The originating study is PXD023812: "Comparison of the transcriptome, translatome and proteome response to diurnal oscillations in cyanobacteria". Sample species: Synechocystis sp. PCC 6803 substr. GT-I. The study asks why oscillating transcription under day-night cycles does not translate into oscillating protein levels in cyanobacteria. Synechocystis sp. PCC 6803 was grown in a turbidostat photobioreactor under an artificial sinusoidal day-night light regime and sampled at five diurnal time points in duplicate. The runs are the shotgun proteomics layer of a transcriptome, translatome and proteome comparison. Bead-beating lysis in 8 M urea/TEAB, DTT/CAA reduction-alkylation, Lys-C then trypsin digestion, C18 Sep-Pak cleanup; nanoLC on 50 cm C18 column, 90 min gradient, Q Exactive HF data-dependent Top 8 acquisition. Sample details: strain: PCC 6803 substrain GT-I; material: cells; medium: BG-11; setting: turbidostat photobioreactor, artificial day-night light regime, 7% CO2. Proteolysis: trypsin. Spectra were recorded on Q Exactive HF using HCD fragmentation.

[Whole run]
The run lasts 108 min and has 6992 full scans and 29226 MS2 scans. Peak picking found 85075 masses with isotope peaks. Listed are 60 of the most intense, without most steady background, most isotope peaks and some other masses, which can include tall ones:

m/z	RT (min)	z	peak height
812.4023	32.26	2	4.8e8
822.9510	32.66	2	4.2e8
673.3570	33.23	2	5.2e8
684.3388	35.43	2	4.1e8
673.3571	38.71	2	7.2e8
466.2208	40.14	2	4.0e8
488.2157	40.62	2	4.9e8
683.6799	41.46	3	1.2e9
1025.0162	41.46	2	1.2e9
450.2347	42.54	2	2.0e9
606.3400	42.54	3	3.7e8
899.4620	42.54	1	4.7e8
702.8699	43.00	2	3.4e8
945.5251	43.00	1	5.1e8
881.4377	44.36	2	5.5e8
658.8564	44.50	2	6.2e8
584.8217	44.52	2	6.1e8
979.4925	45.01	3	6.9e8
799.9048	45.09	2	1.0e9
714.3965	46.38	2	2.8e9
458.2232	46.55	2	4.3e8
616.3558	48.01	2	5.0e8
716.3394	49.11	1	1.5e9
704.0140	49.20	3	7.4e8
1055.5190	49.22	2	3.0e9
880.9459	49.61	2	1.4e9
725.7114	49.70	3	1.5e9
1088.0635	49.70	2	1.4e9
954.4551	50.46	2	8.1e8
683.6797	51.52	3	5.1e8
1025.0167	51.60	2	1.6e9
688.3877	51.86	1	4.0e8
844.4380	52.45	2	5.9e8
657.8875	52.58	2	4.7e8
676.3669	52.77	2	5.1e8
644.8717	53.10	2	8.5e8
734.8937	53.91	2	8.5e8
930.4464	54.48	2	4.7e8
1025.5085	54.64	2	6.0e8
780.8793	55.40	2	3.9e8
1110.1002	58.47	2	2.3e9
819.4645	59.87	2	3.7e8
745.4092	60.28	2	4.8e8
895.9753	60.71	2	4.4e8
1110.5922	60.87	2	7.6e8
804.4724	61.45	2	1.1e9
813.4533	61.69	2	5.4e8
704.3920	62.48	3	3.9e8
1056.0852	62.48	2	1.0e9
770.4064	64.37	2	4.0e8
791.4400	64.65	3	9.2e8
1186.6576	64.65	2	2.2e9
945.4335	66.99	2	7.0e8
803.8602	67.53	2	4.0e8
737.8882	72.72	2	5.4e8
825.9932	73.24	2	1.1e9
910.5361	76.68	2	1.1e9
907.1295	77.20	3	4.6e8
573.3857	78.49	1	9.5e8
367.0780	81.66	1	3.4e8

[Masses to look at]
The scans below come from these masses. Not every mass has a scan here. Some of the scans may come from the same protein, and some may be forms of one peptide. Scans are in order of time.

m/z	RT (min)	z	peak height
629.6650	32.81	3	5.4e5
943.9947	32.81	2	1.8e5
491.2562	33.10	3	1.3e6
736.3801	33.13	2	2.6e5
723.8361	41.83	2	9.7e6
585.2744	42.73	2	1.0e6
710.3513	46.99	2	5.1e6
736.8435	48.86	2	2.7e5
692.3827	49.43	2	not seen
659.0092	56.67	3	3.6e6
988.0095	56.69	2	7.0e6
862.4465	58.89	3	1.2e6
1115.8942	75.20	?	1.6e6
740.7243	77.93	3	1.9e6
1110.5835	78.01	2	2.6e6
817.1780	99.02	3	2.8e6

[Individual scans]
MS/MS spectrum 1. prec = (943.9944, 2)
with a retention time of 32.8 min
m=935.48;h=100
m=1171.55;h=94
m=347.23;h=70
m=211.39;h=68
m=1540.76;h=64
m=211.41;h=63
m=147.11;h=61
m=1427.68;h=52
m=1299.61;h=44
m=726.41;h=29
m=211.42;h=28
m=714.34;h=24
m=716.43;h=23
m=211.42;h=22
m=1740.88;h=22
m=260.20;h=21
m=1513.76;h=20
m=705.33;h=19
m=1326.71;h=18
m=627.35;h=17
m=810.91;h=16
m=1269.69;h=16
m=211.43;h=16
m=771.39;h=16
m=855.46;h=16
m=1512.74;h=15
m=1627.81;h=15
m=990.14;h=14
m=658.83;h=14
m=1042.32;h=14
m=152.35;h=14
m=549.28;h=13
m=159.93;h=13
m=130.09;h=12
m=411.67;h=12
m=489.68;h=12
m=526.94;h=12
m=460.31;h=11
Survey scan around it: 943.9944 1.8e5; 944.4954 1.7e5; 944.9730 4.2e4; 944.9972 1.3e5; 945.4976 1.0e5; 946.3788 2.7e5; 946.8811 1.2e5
Fragment annotation: 147.11 [y1 +K]; 260.20 [y2 +L]; 347.23 [y3 +S]; 460.31 [y4 +I]; 716.43 [y6 +QQ]; 627.35 [b5]; 726.41 [b6 +V]; 855.46 [b7 +E]; 1171.55 [b10 +NSD]; 1299.61 [b11 +Q]; 1427.68 [b12 +Q]; 714.34 [b12^2+]; 1540.76 [b13 +I]; 1627.81 [b14 +S]; 1740.88 [b15 +L]; 130.09 [y1-NH3]; 705.33 [b12-H2O^2+]; 935.48 [prec-NH3^2+]
Best candidate: RIVEEVENSDQQISLK
How sure: firm
From: Transcription termination/antitermination protein NusA (nusA, P72688)

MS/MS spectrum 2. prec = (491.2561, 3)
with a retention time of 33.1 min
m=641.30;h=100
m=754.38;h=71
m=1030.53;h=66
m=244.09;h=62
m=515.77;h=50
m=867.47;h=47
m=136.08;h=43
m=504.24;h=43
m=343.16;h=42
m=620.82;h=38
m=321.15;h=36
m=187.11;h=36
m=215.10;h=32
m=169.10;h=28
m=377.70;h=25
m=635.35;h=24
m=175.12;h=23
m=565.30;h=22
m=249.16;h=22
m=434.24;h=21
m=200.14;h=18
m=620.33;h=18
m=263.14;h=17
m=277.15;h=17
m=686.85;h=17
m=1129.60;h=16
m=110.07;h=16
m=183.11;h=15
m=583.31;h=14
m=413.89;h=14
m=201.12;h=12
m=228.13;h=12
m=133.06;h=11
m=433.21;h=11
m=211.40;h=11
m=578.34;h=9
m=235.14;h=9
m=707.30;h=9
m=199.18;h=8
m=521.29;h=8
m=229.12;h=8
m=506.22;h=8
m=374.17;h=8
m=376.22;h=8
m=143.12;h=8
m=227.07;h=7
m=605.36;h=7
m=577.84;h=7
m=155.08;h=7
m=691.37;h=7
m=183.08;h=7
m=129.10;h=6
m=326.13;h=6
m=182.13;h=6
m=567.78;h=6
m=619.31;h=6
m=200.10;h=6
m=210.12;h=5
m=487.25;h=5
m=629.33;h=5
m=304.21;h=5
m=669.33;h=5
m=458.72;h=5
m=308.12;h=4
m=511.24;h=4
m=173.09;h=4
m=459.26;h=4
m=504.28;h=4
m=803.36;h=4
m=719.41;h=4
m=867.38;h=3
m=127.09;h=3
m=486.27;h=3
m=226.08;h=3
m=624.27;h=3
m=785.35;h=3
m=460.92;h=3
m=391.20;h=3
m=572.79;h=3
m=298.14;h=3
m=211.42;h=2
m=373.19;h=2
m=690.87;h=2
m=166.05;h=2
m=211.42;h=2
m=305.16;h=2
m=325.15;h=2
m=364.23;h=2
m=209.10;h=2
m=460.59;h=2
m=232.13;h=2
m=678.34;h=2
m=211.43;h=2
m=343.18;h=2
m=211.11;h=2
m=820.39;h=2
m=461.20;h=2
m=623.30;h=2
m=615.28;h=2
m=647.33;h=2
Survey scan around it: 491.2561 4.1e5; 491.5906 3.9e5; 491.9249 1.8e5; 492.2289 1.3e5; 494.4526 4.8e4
Fragment annotation: 175.12 [y1 +R]; 433.21 [y3 +EE]; 504.24 [y4 +A]; 641.30 [y5 +H]; 321.15 [y5^2+]; 754.38 [y6 +I]; 377.70 [y6^2+]; 867.47 [y7 +L]; 434.24 [y7^2+]; 1030.53 [y8 +Y]; 515.77 [y8^2+]; 1129.60 [y9 +V]; 565.30 [y9^2+]; 629.33 [y10^2+ +Q]; 686.85 [y11^2+ +D]; 215.10 [b2 +VD]; 343.16 [b3 +Q]; 624.27 [y5-NH3]; 620.33 [y10-H2O^2+]; 620.82 [y10-NH3^2+]; 678.34 [y11-NH3^2+]; 325.15 [b3-H2O]; 326.13 [b3-NH3]; 187.11 [a2]; 200.14 [int(QV-CO)]; 209.10 [int(HA)]; 228.13 [int(QV)]; 235.14 [int(VY-CO)]; 244.09 [int(DQ)]; 249.16 [int(YL-CO)]; 263.14 [int(VY)]; 277.15 [int(YL)]; 364.23 [int(LIH)]; 376.22 [int(VYL)]; 391.20 [int(QVY)]; 504.28 [int(QVYL)]; 506.22 [int(DQVY)]; 110.07 [immonium H]; 136.08 [immonium Y]
Best candidate: VDQVYLIHAEER
How sure: firm
From: Transcription termination/antitermination protein NusA (nusA, P72688)

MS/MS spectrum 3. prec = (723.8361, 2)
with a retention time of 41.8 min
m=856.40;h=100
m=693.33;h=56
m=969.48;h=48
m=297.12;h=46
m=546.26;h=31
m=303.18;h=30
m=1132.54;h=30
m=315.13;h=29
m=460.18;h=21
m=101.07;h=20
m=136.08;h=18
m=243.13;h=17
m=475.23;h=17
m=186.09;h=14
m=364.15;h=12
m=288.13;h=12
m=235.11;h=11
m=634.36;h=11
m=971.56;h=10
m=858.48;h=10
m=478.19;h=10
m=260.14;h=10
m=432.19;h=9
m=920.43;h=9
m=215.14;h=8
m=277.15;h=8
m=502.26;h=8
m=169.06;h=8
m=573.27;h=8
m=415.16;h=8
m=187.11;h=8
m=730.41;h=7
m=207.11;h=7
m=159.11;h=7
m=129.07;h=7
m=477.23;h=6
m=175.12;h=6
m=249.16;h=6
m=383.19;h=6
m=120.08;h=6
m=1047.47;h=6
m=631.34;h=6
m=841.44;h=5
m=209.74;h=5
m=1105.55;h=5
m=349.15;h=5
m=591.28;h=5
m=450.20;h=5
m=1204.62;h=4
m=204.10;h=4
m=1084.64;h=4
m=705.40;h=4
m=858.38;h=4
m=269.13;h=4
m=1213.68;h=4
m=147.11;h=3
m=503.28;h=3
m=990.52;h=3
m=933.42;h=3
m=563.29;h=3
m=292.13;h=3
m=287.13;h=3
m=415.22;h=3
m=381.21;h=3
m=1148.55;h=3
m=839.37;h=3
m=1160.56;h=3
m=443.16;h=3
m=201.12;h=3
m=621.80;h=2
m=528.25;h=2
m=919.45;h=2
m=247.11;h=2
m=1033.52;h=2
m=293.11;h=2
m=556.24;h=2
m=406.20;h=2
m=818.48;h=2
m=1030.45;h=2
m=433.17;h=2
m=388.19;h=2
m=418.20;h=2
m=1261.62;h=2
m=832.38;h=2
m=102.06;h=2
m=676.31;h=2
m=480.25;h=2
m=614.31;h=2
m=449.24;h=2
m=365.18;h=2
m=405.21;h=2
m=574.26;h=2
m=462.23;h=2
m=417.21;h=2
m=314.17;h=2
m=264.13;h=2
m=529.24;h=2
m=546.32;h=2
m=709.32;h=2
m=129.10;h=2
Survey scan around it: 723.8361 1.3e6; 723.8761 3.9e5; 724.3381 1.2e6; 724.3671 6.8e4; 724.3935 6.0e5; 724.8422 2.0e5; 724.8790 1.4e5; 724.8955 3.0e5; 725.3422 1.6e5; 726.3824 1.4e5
Fragment annotation: 175.12 [y1 +R]; 303.18 [y3 +GA]; 418.20 [y4 +D]; 475.23 [y5 +G]; 546.26 [y6 +A]; 693.33 [y7 +F]; 856.40 [y8 +Y]; 969.48 [y9 +L]; 1132.54 [y10 +Y]; 315.13 [b3 +EGQ]; 478.19 [b4 +Y]; 591.28 [b5 +L]; 529.24 [y6-NH3]; 676.31 [y7-NH3]; 839.37 [y8-NH3]; 621.80 [y11-H2O^2+]; 169.06 [b2-H2O]; 297.12 [b3-H2O]; 460.18 [b4-H2O]; 573.27 [b5-H2O]; 102.06 [a1]; 287.13 [a3]; 450.20 [a4]; 563.29 [a5]; 129.07 [int(AG)]; 186.09 [int(GQ)]; 249.16 [int(YL-CO)]; 264.13 [int(QY-CO)]; 277.15 [int(YL)]; 292.13 [int(QY)]; 349.15 [int(GQY)]; 405.21 [int(QYL)]; 462.23 [int(GQYL)]; 101.07 [immonium Q]; 120.08 [immonium F]; 136.08 [immonium Y]
Best candidate: EGQYLYFAGDGAR
How sure: firm
From: Acetyl-coenzyme A synthetase (acsA, Q55404)

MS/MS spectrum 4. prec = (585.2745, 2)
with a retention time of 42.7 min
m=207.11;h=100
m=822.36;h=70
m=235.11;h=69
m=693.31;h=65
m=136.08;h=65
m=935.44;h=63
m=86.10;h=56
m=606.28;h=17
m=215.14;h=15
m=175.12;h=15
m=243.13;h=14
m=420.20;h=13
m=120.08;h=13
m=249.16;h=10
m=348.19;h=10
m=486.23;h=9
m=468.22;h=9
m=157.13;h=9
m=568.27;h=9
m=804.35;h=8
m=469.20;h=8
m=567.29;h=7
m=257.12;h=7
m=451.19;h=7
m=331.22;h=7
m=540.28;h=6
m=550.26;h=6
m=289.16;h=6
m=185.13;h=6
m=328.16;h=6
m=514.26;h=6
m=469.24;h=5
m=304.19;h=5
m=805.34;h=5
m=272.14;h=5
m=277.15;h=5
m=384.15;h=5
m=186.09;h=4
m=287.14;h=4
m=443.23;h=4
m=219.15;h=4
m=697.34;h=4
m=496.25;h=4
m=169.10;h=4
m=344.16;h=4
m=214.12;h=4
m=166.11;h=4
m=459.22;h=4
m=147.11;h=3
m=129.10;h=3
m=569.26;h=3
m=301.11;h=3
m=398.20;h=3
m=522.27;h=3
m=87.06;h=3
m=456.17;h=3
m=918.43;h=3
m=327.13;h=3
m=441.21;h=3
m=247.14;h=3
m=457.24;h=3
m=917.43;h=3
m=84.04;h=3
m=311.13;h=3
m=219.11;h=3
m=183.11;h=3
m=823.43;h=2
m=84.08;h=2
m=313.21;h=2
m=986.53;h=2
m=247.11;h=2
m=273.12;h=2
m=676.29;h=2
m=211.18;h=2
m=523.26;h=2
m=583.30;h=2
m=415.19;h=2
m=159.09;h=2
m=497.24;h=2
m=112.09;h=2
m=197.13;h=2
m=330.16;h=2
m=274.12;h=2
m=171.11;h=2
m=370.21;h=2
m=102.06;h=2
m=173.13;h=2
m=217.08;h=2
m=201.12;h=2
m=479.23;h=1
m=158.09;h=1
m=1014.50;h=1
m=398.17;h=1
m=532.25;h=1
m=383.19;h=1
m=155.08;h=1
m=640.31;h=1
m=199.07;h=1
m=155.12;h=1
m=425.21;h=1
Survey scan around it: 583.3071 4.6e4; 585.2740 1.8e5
Fragment annotation: 175.12 [y1 +R]; 289.16 [y2 +N]; 420.20 [y3 +M]; 606.28 [y4 +W]; 693.31 [y5 +S]; 822.36 [y6 +E]; 935.44 [y7 +L]; 468.22 [y7^2+]; 235.11 [b2 +AY]; 348.19 [b3 +L]; 158.09 [y1-NH3]; 272.14 [y2-NH3]; 676.29 [y5-NH3]; 804.35 [y6-H2O]; 917.43 [y7-H2O]; 459.22 [b4-H2O]; 207.11 [a2]; 199.07 [int(ES-H2O)]; 215.14 [int(LE-CO)]; 217.08 [int(ES)]; 243.13 [int(LE)]; 249.16 [int(YL-CO)]; 274.12 [int(SW)]; 277.15 [int(YL)]; 330.16 [int(LES)]; 84.04 [immonium E-H2O]; 86.10 [immonium L/I]; 87.06 [immonium N]; 102.06 [immonium E]; 112.09 [immonium R-NH3]; 136.08 [immonium Y]; 159.09 [immonium W]; 918.43 [y7-H2O 13C]
Best candidate: AYLESWMNR
How sure: firm
From: Slr1302 protein (slr1302, P72840)

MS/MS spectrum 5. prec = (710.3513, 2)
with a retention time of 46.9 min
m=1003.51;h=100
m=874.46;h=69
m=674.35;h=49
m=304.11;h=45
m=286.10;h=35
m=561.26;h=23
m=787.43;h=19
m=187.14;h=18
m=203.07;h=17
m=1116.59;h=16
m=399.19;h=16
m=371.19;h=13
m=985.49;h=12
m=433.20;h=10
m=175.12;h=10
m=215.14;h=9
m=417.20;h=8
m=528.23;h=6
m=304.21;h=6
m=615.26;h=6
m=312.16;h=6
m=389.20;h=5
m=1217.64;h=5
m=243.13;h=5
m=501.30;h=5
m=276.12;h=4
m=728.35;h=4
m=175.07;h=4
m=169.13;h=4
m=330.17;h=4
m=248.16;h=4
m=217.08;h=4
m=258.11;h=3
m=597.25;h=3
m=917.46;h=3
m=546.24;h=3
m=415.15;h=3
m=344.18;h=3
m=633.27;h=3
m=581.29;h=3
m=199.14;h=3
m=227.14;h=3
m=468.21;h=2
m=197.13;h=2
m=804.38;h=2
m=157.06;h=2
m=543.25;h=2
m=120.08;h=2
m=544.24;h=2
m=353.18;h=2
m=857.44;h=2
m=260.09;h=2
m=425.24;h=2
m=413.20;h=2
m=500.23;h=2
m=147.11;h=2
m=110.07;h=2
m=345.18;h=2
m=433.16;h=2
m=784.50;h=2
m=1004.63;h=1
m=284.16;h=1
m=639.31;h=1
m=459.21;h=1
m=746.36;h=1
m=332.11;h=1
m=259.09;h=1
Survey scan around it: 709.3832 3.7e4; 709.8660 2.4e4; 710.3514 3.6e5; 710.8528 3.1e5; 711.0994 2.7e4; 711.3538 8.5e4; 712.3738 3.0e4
Fragment annotation: 175.12 [y1 +R]; 433.20 [y3 +EE]; 561.26 [y4 +Q]; 674.35 [y5 +L]; 787.43 [y6 +I]; 874.46 [y7 +S]; 1003.51 [y8 +E]; 1116.59 [y9 +I]; 1217.64 [y10 +T]; 203.07 [b2 +SD]; 304.11 [b3 +T]; 417.20 [b4 +I]; 546.24 [b5 +E]; 633.27 [b6 +S]; 746.36 [b7 +I]; 543.25 [y4-H2O]; 544.24 [y4-NH3]; 857.44 [y7-NH3]; 985.49 [y8-H2O]; 286.10 [b3-H2O]; 399.19 [b4-H2O]; 528.23 [b5-H2O]; 615.26 [b6-H2O]; 728.35 [b7-H2O]; 175.07 [a2]; 276.12 [a3]; 389.20 [a4]; 187.14 [int(TI-CO)]; 197.13 [int(TI-H2O)]; 215.14 [int(TI)]; 217.08 [int(DT)]; 243.13 [int(IE)]; 258.11 [int(QE)]; 259.09 [int(EE)]; 312.16 [int(DTI-H2O)]; 330.17 [int(DTI)]; 344.18 [int(TIE)]; 353.18 [int(LQE-H2O)]; 371.19 [int(LQE)]; 459.21 [int(DTIE)]; 500.23 [int(LQEE)]
Best candidate: SDTIESILQEER
How sure: firm
From: Acetyl-coenzyme A synthetase (acsA, Q55404)

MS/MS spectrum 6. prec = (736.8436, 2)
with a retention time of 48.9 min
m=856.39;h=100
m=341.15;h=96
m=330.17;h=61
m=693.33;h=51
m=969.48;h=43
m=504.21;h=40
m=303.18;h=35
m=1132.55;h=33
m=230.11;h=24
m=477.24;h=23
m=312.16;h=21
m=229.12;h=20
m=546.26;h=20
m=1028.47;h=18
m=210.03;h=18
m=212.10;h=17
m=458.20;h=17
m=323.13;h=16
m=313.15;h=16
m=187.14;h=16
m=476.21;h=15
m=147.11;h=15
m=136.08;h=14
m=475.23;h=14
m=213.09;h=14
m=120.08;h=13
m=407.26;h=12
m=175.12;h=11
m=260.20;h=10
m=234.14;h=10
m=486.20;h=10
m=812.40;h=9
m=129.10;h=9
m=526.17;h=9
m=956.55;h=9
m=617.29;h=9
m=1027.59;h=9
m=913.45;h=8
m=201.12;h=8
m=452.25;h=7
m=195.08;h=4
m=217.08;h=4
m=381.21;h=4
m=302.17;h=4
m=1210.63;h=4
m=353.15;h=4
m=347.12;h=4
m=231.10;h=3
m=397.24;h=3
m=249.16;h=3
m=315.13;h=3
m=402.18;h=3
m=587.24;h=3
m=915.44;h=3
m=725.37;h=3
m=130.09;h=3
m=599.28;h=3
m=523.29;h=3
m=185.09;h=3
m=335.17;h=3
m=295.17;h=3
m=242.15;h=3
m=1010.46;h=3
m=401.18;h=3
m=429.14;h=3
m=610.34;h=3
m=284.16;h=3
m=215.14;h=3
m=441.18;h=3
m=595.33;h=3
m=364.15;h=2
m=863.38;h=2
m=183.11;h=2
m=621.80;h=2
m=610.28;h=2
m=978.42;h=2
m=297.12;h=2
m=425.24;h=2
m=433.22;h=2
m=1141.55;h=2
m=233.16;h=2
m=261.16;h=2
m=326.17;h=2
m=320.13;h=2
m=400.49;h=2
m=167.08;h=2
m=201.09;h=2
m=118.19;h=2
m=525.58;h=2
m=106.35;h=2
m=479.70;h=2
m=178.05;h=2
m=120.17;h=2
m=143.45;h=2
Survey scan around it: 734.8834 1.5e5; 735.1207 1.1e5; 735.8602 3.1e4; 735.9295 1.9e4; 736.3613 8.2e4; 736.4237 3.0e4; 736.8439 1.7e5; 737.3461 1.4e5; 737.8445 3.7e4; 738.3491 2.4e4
Compared with scan 3, this peptide measures about 26.02 Da heavier. Shared peaks include that scan's y1, y3, y5, y6, y7, y8, y9 and y10. Moved by the same mass: scan 3's b3 to 341.15, b4 to 504.21, b5 to 617.29.
Fragment annotation: 175.12 [y1 +R]; 303.18 [y3 +GA]; 475.23 [y5 +GD]; 546.26 [y6 +A]; 693.33 [y7 +F]; 856.39 [y8 +Y]; 969.48 [y9 +L]; 1132.55 [y10 +Y]; 213.09 [b2 +[Delta:H(2)C(2)]-EG]; 341.15 [b3 +Q]; 504.21 [b4 +Y]; 617.29 [b5 +L]; 401.18 [y4-NH3]; 458.20 [y5-NH3]; 621.80 [y11-H2O^2+]; 195.08 [b2-H2O]; 323.13 [b3-H2O]; 486.20 [b4-H2O]; 599.28 [b5-H2O]; 185.09 [a2]; 313.15 [a3]; 476.21 [a4]; 120.08 [immonium F]; 136.08 [immonium Y]
Best candidate: [Delta:H(2)C(2)]-EGQYLYFAGDGAR
How sure: good
From: Acetyl-coenzyme A synthetase (acsA, Q55404)

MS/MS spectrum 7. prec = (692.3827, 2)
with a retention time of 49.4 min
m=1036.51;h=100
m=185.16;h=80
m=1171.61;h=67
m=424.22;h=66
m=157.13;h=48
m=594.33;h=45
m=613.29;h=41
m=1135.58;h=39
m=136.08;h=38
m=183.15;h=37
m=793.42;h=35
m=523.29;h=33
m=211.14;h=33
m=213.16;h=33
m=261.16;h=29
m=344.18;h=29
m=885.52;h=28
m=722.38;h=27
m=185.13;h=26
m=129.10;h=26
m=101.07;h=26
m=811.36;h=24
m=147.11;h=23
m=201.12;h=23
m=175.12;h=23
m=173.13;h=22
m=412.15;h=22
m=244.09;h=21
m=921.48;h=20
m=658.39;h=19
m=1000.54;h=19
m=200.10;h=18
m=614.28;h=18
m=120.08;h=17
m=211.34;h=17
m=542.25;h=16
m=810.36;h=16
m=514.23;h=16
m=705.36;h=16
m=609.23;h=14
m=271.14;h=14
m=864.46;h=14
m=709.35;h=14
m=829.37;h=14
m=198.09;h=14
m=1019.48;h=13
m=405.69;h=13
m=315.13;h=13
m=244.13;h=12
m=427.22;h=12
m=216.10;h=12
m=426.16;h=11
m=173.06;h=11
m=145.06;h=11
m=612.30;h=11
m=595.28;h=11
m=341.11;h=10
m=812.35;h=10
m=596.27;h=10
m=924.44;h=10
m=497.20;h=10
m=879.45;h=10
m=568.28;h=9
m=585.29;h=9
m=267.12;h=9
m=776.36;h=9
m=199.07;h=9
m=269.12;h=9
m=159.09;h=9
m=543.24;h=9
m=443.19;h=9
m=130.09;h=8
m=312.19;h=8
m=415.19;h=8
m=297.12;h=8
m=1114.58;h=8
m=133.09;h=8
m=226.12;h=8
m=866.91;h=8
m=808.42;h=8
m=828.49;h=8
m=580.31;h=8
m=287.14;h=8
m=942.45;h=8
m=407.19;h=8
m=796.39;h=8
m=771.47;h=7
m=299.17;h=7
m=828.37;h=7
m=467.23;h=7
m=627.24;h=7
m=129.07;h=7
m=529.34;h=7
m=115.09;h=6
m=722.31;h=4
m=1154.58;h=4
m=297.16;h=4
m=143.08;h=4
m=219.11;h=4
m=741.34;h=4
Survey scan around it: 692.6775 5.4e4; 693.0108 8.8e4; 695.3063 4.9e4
Fragment annotation: 175.12 [y1 +R]; 529.34 [y4 +QLL]; 658.39 [y5 +E]; 771.47 [y6 +I]; 828.49 [y7 +G]; 885.52 [y8 +G]; 1000.54 [y9 +D]; 1114.58 [y10 +N]; 1171.61 [y11 +G]; 213.16 [b2 +LV]; 613.29 [b7]; 1154.58 [y11-NH3]; 595.28 [b7-H2O]; 596.27 [b7-NH3]; 709.35 [b8-NH3]; 185.16 [a2]; 271.14 [int(VGN)]; 101.07 [immonium Q]
Best candidate: LVGNDGGIEQLLR
How sure: firm
From: Slr0869 protein (slr0869, P73765)

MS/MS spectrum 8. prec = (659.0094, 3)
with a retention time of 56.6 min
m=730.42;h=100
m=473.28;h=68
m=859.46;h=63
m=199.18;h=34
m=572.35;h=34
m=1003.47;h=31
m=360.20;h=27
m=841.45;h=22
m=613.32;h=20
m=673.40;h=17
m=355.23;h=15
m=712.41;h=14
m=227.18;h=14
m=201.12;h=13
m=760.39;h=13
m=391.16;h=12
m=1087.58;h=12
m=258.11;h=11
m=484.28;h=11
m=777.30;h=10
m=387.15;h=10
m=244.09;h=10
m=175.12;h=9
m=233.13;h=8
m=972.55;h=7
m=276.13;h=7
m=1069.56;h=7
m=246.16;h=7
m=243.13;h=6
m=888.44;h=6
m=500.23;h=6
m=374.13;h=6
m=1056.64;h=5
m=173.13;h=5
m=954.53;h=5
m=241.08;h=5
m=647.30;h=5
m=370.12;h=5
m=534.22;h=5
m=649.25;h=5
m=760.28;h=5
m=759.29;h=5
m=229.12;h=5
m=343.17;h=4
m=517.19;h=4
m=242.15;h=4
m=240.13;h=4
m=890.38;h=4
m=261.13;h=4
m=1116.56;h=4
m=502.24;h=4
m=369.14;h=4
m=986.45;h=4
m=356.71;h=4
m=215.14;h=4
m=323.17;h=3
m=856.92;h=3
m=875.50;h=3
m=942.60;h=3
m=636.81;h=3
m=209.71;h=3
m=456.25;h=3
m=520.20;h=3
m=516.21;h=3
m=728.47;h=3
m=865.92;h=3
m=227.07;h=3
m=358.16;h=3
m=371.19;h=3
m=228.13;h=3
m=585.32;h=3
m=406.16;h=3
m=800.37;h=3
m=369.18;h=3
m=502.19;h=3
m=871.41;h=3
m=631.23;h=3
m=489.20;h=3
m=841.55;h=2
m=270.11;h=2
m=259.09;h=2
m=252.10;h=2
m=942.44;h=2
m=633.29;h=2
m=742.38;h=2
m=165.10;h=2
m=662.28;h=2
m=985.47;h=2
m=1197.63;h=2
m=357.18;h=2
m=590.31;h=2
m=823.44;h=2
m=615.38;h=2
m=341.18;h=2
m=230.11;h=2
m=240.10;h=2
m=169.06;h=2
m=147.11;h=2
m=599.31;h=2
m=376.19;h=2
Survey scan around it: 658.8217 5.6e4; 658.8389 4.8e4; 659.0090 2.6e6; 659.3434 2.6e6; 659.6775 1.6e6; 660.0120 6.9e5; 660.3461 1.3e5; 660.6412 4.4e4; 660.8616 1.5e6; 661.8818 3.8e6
Fragment annotation: 175.12 [y1 +R]; 246.16 [y2 +A]; 360.20 [y3 +N]; 473.28 [y4 +L]; 572.35 [y5 +V]; 673.40 [y6 +T]; 730.42 [y7 +G]; 859.46 [y8 +E]; 972.55 [y9 +L]; 1087.58 [y10 +D]; 227.18 [b2 +II]; 355.23 [b3 +Q]; 484.28 [b4 +E]; 613.32 [b5 +E]; 760.39 [b6 +F]; 888.44 [b7 +Q]; 1003.47 [b8 +D]; 1116.56 [b9 +L]; 343.17 [y3-NH3]; 456.25 [y4-NH3]; 712.41 [y7-H2O]; 356.71 [y7-H2O^2+]; 841.45 [y8-H2O]; 954.53 [y9-H2O]; 1069.56 [y10-H2O]; 1197.63 [y11-H2O]; 599.31 [y11-H2O^2+]; 865.92 [y15-H2O^2+]; 742.38 [b6-H2O]; 985.47 [b8-H2O]; 986.45 [b8-NH3]; 199.18 [a2]; 585.32 [a5]; 173.13 [int(TV-CO)]; 201.12 [int(TV)]; 215.14 [int(LE-CO)]; 228.13 [int(LN)]; 229.12 [int(DL)]; 230.11 [int(QE-CO)]; 240.10 [int(QE-H2O)]; 241.08 [int(EE-H2O)]; 242.15 [int(IQ)]; 243.13 [int(LE)]; 244.09 [int(QD)]; 258.11 [int(QE)]; 259.09 [int(EE)]; 276.13 [int(FQ)]; 357.18 [int(QDL)]; 358.16 [int(DLE)]; 369.14 [int(QEE-H2O)]; 371.19 [int(IQE)]; 387.15 [int(QEE)]; 391.16 [int(FQD)]; 406.16 [int(EEF)]; 500.23 [int(IQEE)]; 520.20 [int(EFQD)]; 534.22 [int(QEEF)]
Best candidate: IIQEEFQDLEGTVLNAR
How sure: firm
From: Transcription termination/antitermination protein NusA (nusA, P72688)

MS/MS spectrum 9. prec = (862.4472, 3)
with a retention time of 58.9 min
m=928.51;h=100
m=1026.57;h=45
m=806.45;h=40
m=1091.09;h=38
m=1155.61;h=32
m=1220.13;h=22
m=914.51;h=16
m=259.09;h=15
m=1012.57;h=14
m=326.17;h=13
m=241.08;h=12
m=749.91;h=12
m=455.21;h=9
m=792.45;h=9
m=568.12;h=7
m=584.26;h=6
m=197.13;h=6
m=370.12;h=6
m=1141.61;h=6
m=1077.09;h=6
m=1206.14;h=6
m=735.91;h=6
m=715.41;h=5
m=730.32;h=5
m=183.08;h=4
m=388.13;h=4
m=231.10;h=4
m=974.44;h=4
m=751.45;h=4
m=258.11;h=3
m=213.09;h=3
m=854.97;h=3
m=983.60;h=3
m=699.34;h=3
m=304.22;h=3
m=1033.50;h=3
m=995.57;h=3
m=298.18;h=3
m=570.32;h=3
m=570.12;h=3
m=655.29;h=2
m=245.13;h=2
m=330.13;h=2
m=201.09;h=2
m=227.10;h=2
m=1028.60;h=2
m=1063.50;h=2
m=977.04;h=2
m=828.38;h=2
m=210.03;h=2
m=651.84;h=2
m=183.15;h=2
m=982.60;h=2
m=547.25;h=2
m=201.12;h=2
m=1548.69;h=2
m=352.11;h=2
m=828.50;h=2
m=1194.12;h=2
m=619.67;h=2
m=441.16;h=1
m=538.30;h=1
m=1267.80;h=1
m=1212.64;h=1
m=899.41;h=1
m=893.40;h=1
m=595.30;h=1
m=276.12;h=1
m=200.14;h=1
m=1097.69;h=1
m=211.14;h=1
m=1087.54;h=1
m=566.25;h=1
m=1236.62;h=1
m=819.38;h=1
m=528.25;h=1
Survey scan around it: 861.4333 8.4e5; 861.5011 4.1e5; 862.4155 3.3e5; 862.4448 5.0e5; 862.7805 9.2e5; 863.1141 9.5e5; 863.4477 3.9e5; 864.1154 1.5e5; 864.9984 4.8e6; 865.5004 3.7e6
Fragment annotation: 276.12 [y3 +EAG]; 730.32 [y7]; 974.44 [y9 +PF]; 1087.54 [y10 +L]; 1236.62 [y22^2+]; 201.12 [b2 +LS]; 1033.50 [b9]; 595.30 [b10^2+ +R]; 651.84 [b11^2+ +L]; 749.91 [b13^2+ +PV]; 806.45 [b14^2+ +L]; 854.97 [b15^2+ +P]; 928.51 [b16^2+ +F]; 977.04 [b17^2+ +P]; 1026.57 [b18^2+ +V]; 1091.09 [b19^2+ +E]; 1155.61 [b20^2+ +E]; 1220.13 [b21^2+ +E]; 258.11 [y3-H2O]; 183.08 [int(EA-H2O)]; 183.15 [int(LP-CO)]; 197.13 [int(PV)]; 201.09 [int(EA)]; 211.14 [int(LP)]; 231.10 [int(EE-CO)]; 241.08 [int(EE-H2O)]; 245.13 [int(PF)]; 259.09 [int(EE)]; 326.17 [int(PVE)]; 330.13 [int(EEA)]; 370.12 [int(EEE-H2O)]; 388.13 [int(EEE)]; 455.21 [int(PVEE)]; 584.26 [int(PVEEE)]; 655.29 [int(PVEEEA)]; 699.34 [int(PFPVEE)]
Best candidate: LSEEVFRGDRLPVLPFPVEEEAG
How sure: firm
From: Ssr1951 protein (ssr1951, P74255)

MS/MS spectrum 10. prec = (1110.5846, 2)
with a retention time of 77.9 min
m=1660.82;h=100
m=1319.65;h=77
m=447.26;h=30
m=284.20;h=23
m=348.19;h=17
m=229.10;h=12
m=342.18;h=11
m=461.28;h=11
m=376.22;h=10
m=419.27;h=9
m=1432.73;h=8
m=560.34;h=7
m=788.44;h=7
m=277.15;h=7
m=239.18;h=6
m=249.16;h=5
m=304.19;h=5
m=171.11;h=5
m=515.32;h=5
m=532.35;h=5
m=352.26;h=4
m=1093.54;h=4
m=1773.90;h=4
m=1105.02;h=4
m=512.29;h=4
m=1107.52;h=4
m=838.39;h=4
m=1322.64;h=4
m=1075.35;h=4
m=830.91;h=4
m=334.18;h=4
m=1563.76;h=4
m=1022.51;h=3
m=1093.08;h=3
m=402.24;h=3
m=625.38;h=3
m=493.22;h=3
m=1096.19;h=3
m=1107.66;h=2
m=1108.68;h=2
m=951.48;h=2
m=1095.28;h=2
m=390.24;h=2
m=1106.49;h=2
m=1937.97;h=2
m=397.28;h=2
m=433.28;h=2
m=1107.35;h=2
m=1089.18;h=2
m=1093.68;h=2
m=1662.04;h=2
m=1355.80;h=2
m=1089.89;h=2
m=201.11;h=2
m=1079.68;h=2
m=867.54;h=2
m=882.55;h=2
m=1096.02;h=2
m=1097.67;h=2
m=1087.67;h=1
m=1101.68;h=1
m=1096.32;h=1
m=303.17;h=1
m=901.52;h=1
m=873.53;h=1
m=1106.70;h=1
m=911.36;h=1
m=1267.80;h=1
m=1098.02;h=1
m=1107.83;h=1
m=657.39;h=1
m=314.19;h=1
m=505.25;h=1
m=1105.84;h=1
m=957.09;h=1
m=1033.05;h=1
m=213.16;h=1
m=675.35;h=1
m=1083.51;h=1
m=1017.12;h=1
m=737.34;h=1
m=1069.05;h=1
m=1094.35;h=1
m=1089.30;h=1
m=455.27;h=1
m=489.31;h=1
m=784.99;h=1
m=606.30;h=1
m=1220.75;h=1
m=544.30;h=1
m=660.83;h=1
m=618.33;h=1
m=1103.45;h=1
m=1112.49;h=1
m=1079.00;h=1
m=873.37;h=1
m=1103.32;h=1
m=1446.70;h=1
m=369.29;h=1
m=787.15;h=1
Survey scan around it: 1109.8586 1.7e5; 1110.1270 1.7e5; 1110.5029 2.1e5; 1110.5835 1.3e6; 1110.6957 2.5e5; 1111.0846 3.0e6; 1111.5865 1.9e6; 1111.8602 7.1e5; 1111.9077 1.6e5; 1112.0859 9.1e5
Fragment annotation: 493.22 [y4]; 606.30 [y5 +L]; 737.34 [y6 +M]; 838.39 [y7 +T]; 951.48 [y8 +I]; 1022.51 [y9 +A]; 1093.54 [y10 +A]; 1319.65 [y12 +PE]; 1432.73 [y13 +I]; 1563.76 [y14 +M]; 1660.82 [y15 +P]; 830.91 [y15^2+]; 1773.90 [y16 +L]; 171.11 [b2 +VA]; 284.20 [b3 +I]; 447.26 [b4 +Y]; 560.34 [b5 +L]; 657.39 [b6 +P]; 788.44 [b7 +M]; 901.52 [b8 +I]; 419.27 [a4]; 532.35 [a5]; 201.11 [int(PM-CO)]; 229.10 [int(PM)]; 249.16 [int(IY-CO)]; 277.15 [int(IY)]; 342.18 [int(LPM)]; 348.19 [int(AIY)]; 390.24 [int(IYL)]; 455.27 [int(LPMI)]; 461.28 [int(AIYL)]; 505.25 [int(YLPM)]
Best candidate: VAIYLPMIPEAAITMLAC[Carbamidomethyl]SR
How sure: firm
From: Acetyl-coenzyme A synthetase (acsA, Q55404)

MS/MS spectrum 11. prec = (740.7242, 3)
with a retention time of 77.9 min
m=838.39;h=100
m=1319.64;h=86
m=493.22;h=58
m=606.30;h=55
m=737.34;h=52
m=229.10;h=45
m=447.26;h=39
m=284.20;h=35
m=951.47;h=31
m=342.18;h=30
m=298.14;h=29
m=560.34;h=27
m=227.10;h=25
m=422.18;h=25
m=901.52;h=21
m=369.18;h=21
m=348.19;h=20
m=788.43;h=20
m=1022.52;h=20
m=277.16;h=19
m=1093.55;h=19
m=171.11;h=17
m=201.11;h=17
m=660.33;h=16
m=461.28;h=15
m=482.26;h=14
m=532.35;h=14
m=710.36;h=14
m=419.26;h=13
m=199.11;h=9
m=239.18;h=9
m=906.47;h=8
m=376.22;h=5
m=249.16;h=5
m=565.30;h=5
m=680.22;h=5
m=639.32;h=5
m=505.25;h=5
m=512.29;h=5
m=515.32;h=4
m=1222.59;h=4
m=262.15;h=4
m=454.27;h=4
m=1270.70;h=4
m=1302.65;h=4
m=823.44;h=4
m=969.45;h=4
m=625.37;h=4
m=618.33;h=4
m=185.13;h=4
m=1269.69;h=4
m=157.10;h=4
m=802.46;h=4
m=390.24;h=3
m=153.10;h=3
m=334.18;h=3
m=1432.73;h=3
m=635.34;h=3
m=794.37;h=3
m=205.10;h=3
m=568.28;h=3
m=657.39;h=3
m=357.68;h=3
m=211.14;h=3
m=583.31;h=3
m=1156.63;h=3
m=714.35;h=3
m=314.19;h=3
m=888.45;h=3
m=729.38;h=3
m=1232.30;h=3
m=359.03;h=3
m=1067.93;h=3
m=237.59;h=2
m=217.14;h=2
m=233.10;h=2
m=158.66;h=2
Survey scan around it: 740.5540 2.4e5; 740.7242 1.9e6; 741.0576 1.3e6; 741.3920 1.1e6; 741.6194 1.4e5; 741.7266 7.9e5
Same neutral mass as scan 10, at another charge and at about the same time. The peaks in common include scan 10's y5, y6, y7, y8, y9, y10, y12 and y13.
Fragment annotation: 262.15 [y2 +SR]; 422.18 [y3 +C[Carbamidomethyl]]; 493.22 [y4 +A]; 606.30 [y5 +L]; 737.34 [y6 +M]; 369.18 [y6^2+]; 838.39 [y7 +T]; 951.47 [y8 +I]; 1022.52 [y9 +A]; 1093.55 [y10 +A]; 1222.59 [y11 +E]; 1319.64 [y12 +P]; 660.33 [y12^2+]; 1432.73 [y13 +I]; 171.11 [b2 +VA]; 284.20 [b3 +I]; 447.26 [b4 +Y]; 560.34 [b5 +L]; 657.39 [b6 +P]; 788.43 [b7 +M]; 901.52 [b8 +I]; 1269.69 [b12]; 153.10 [b2-H2O]; 419.26 [a4]; 532.35 [a5]; 185.13 [int(AI)]; 199.11 [int(PE-CO)]; 201.11 [int(PM-CO)]; 205.10 [int(TM-CO)]; 211.14 [int(LP)]; 227.10 [int(PE)]; 229.10 [int(PM)]; 233.10 [int(TM)]; 249.16 [int(IY-CO)]; 277.16 [int(IY)]; 298.14 [int(PEA)]; 342.18 [int(LPM)]; 348.19 [int(AIY)]; 390.24 [int(IYL)]; 461.28 [int(AIYL)]; 482.26 [int(PEAAI)]; 505.25 [int(YLPM)]; 568.28 [int(PMIPE)]; 583.31 [int(PEAAIT)]; 639.32 [int(PMIPEA)]; 1270.70 [b12 13C]
Best candidate: VAIYLPMIPEAAITMLAC[Carbamidomethyl]SR
How sure: firm
From: Acetyl-coenzyme A synthetase (acsA, Q55404)

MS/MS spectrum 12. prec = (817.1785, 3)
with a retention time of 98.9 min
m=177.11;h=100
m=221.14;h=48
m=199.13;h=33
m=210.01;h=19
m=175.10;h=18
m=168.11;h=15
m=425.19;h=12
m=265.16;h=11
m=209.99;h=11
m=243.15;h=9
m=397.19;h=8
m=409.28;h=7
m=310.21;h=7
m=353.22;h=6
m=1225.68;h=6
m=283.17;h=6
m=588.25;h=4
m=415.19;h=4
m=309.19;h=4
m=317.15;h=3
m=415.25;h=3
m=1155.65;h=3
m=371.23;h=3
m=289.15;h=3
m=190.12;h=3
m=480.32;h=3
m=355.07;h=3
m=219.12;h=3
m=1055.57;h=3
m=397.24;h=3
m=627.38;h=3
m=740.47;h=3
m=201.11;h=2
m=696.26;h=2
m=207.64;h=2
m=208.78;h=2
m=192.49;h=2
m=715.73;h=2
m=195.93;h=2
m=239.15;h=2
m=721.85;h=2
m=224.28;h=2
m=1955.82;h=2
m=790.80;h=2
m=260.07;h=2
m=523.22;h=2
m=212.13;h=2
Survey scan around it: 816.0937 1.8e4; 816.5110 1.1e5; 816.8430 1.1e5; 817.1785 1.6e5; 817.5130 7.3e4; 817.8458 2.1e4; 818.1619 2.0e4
Fragment annotation: -
Best candidate: unassigned

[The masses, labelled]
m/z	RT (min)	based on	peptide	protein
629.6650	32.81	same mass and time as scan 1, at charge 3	RIVEEVENSDQQISLK	nusA
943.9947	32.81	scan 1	RIVEEVENSDQQISLK	nusA
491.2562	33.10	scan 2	VDQVYLIHAEER	nusA
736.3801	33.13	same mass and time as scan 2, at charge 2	VDQVYLIHAEER	nusA
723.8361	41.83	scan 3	EGQYLYFAGDGAR	acsA
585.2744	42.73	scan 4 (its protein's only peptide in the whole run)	AYLESWMNR	Slr1302 protein (P72840) (rests on one peptide)
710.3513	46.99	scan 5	SDTIESILQEER	acsA
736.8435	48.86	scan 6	[Delta:H(2)C(2)]-EGQYLYFAGDGAR	acsA
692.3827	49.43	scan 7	LVGNDGGIEQLLR	Slr0869 protein (P73765)
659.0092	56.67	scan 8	IIQEEFQDLEGTVLNAR	nusA
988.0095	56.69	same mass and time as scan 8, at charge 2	IIQEEFQDLEGTVLNAR	nusA
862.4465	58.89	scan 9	LSEEVFRGDRLPVLPFPVEEEAG	Ssr1951 protein (P74255)
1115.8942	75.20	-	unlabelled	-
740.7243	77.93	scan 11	VAIYLPMIPEAAITMLAC[Carbamidomethyl]SR	acsA
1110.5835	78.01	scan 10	VAIYLPMIPEAAITMLAC[Carbamidomethyl]SR	acsA
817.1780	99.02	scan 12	unlabelled	-

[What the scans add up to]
- Scans 1, 2 and 8: 3 peptides of Transcription termination/antitermination protein NusA (nusA, P72688). These scans cover residues 78-93, 142-158 and 323-334 of its 458 residues.
- Scans 3, 5, 6, 10 and 11: 3 peptides of Acetyl-coenzyme A synthetase (acsA, Q55404). These scans cover residues 2-13, 141-160 and 501-513 of its 653 residues.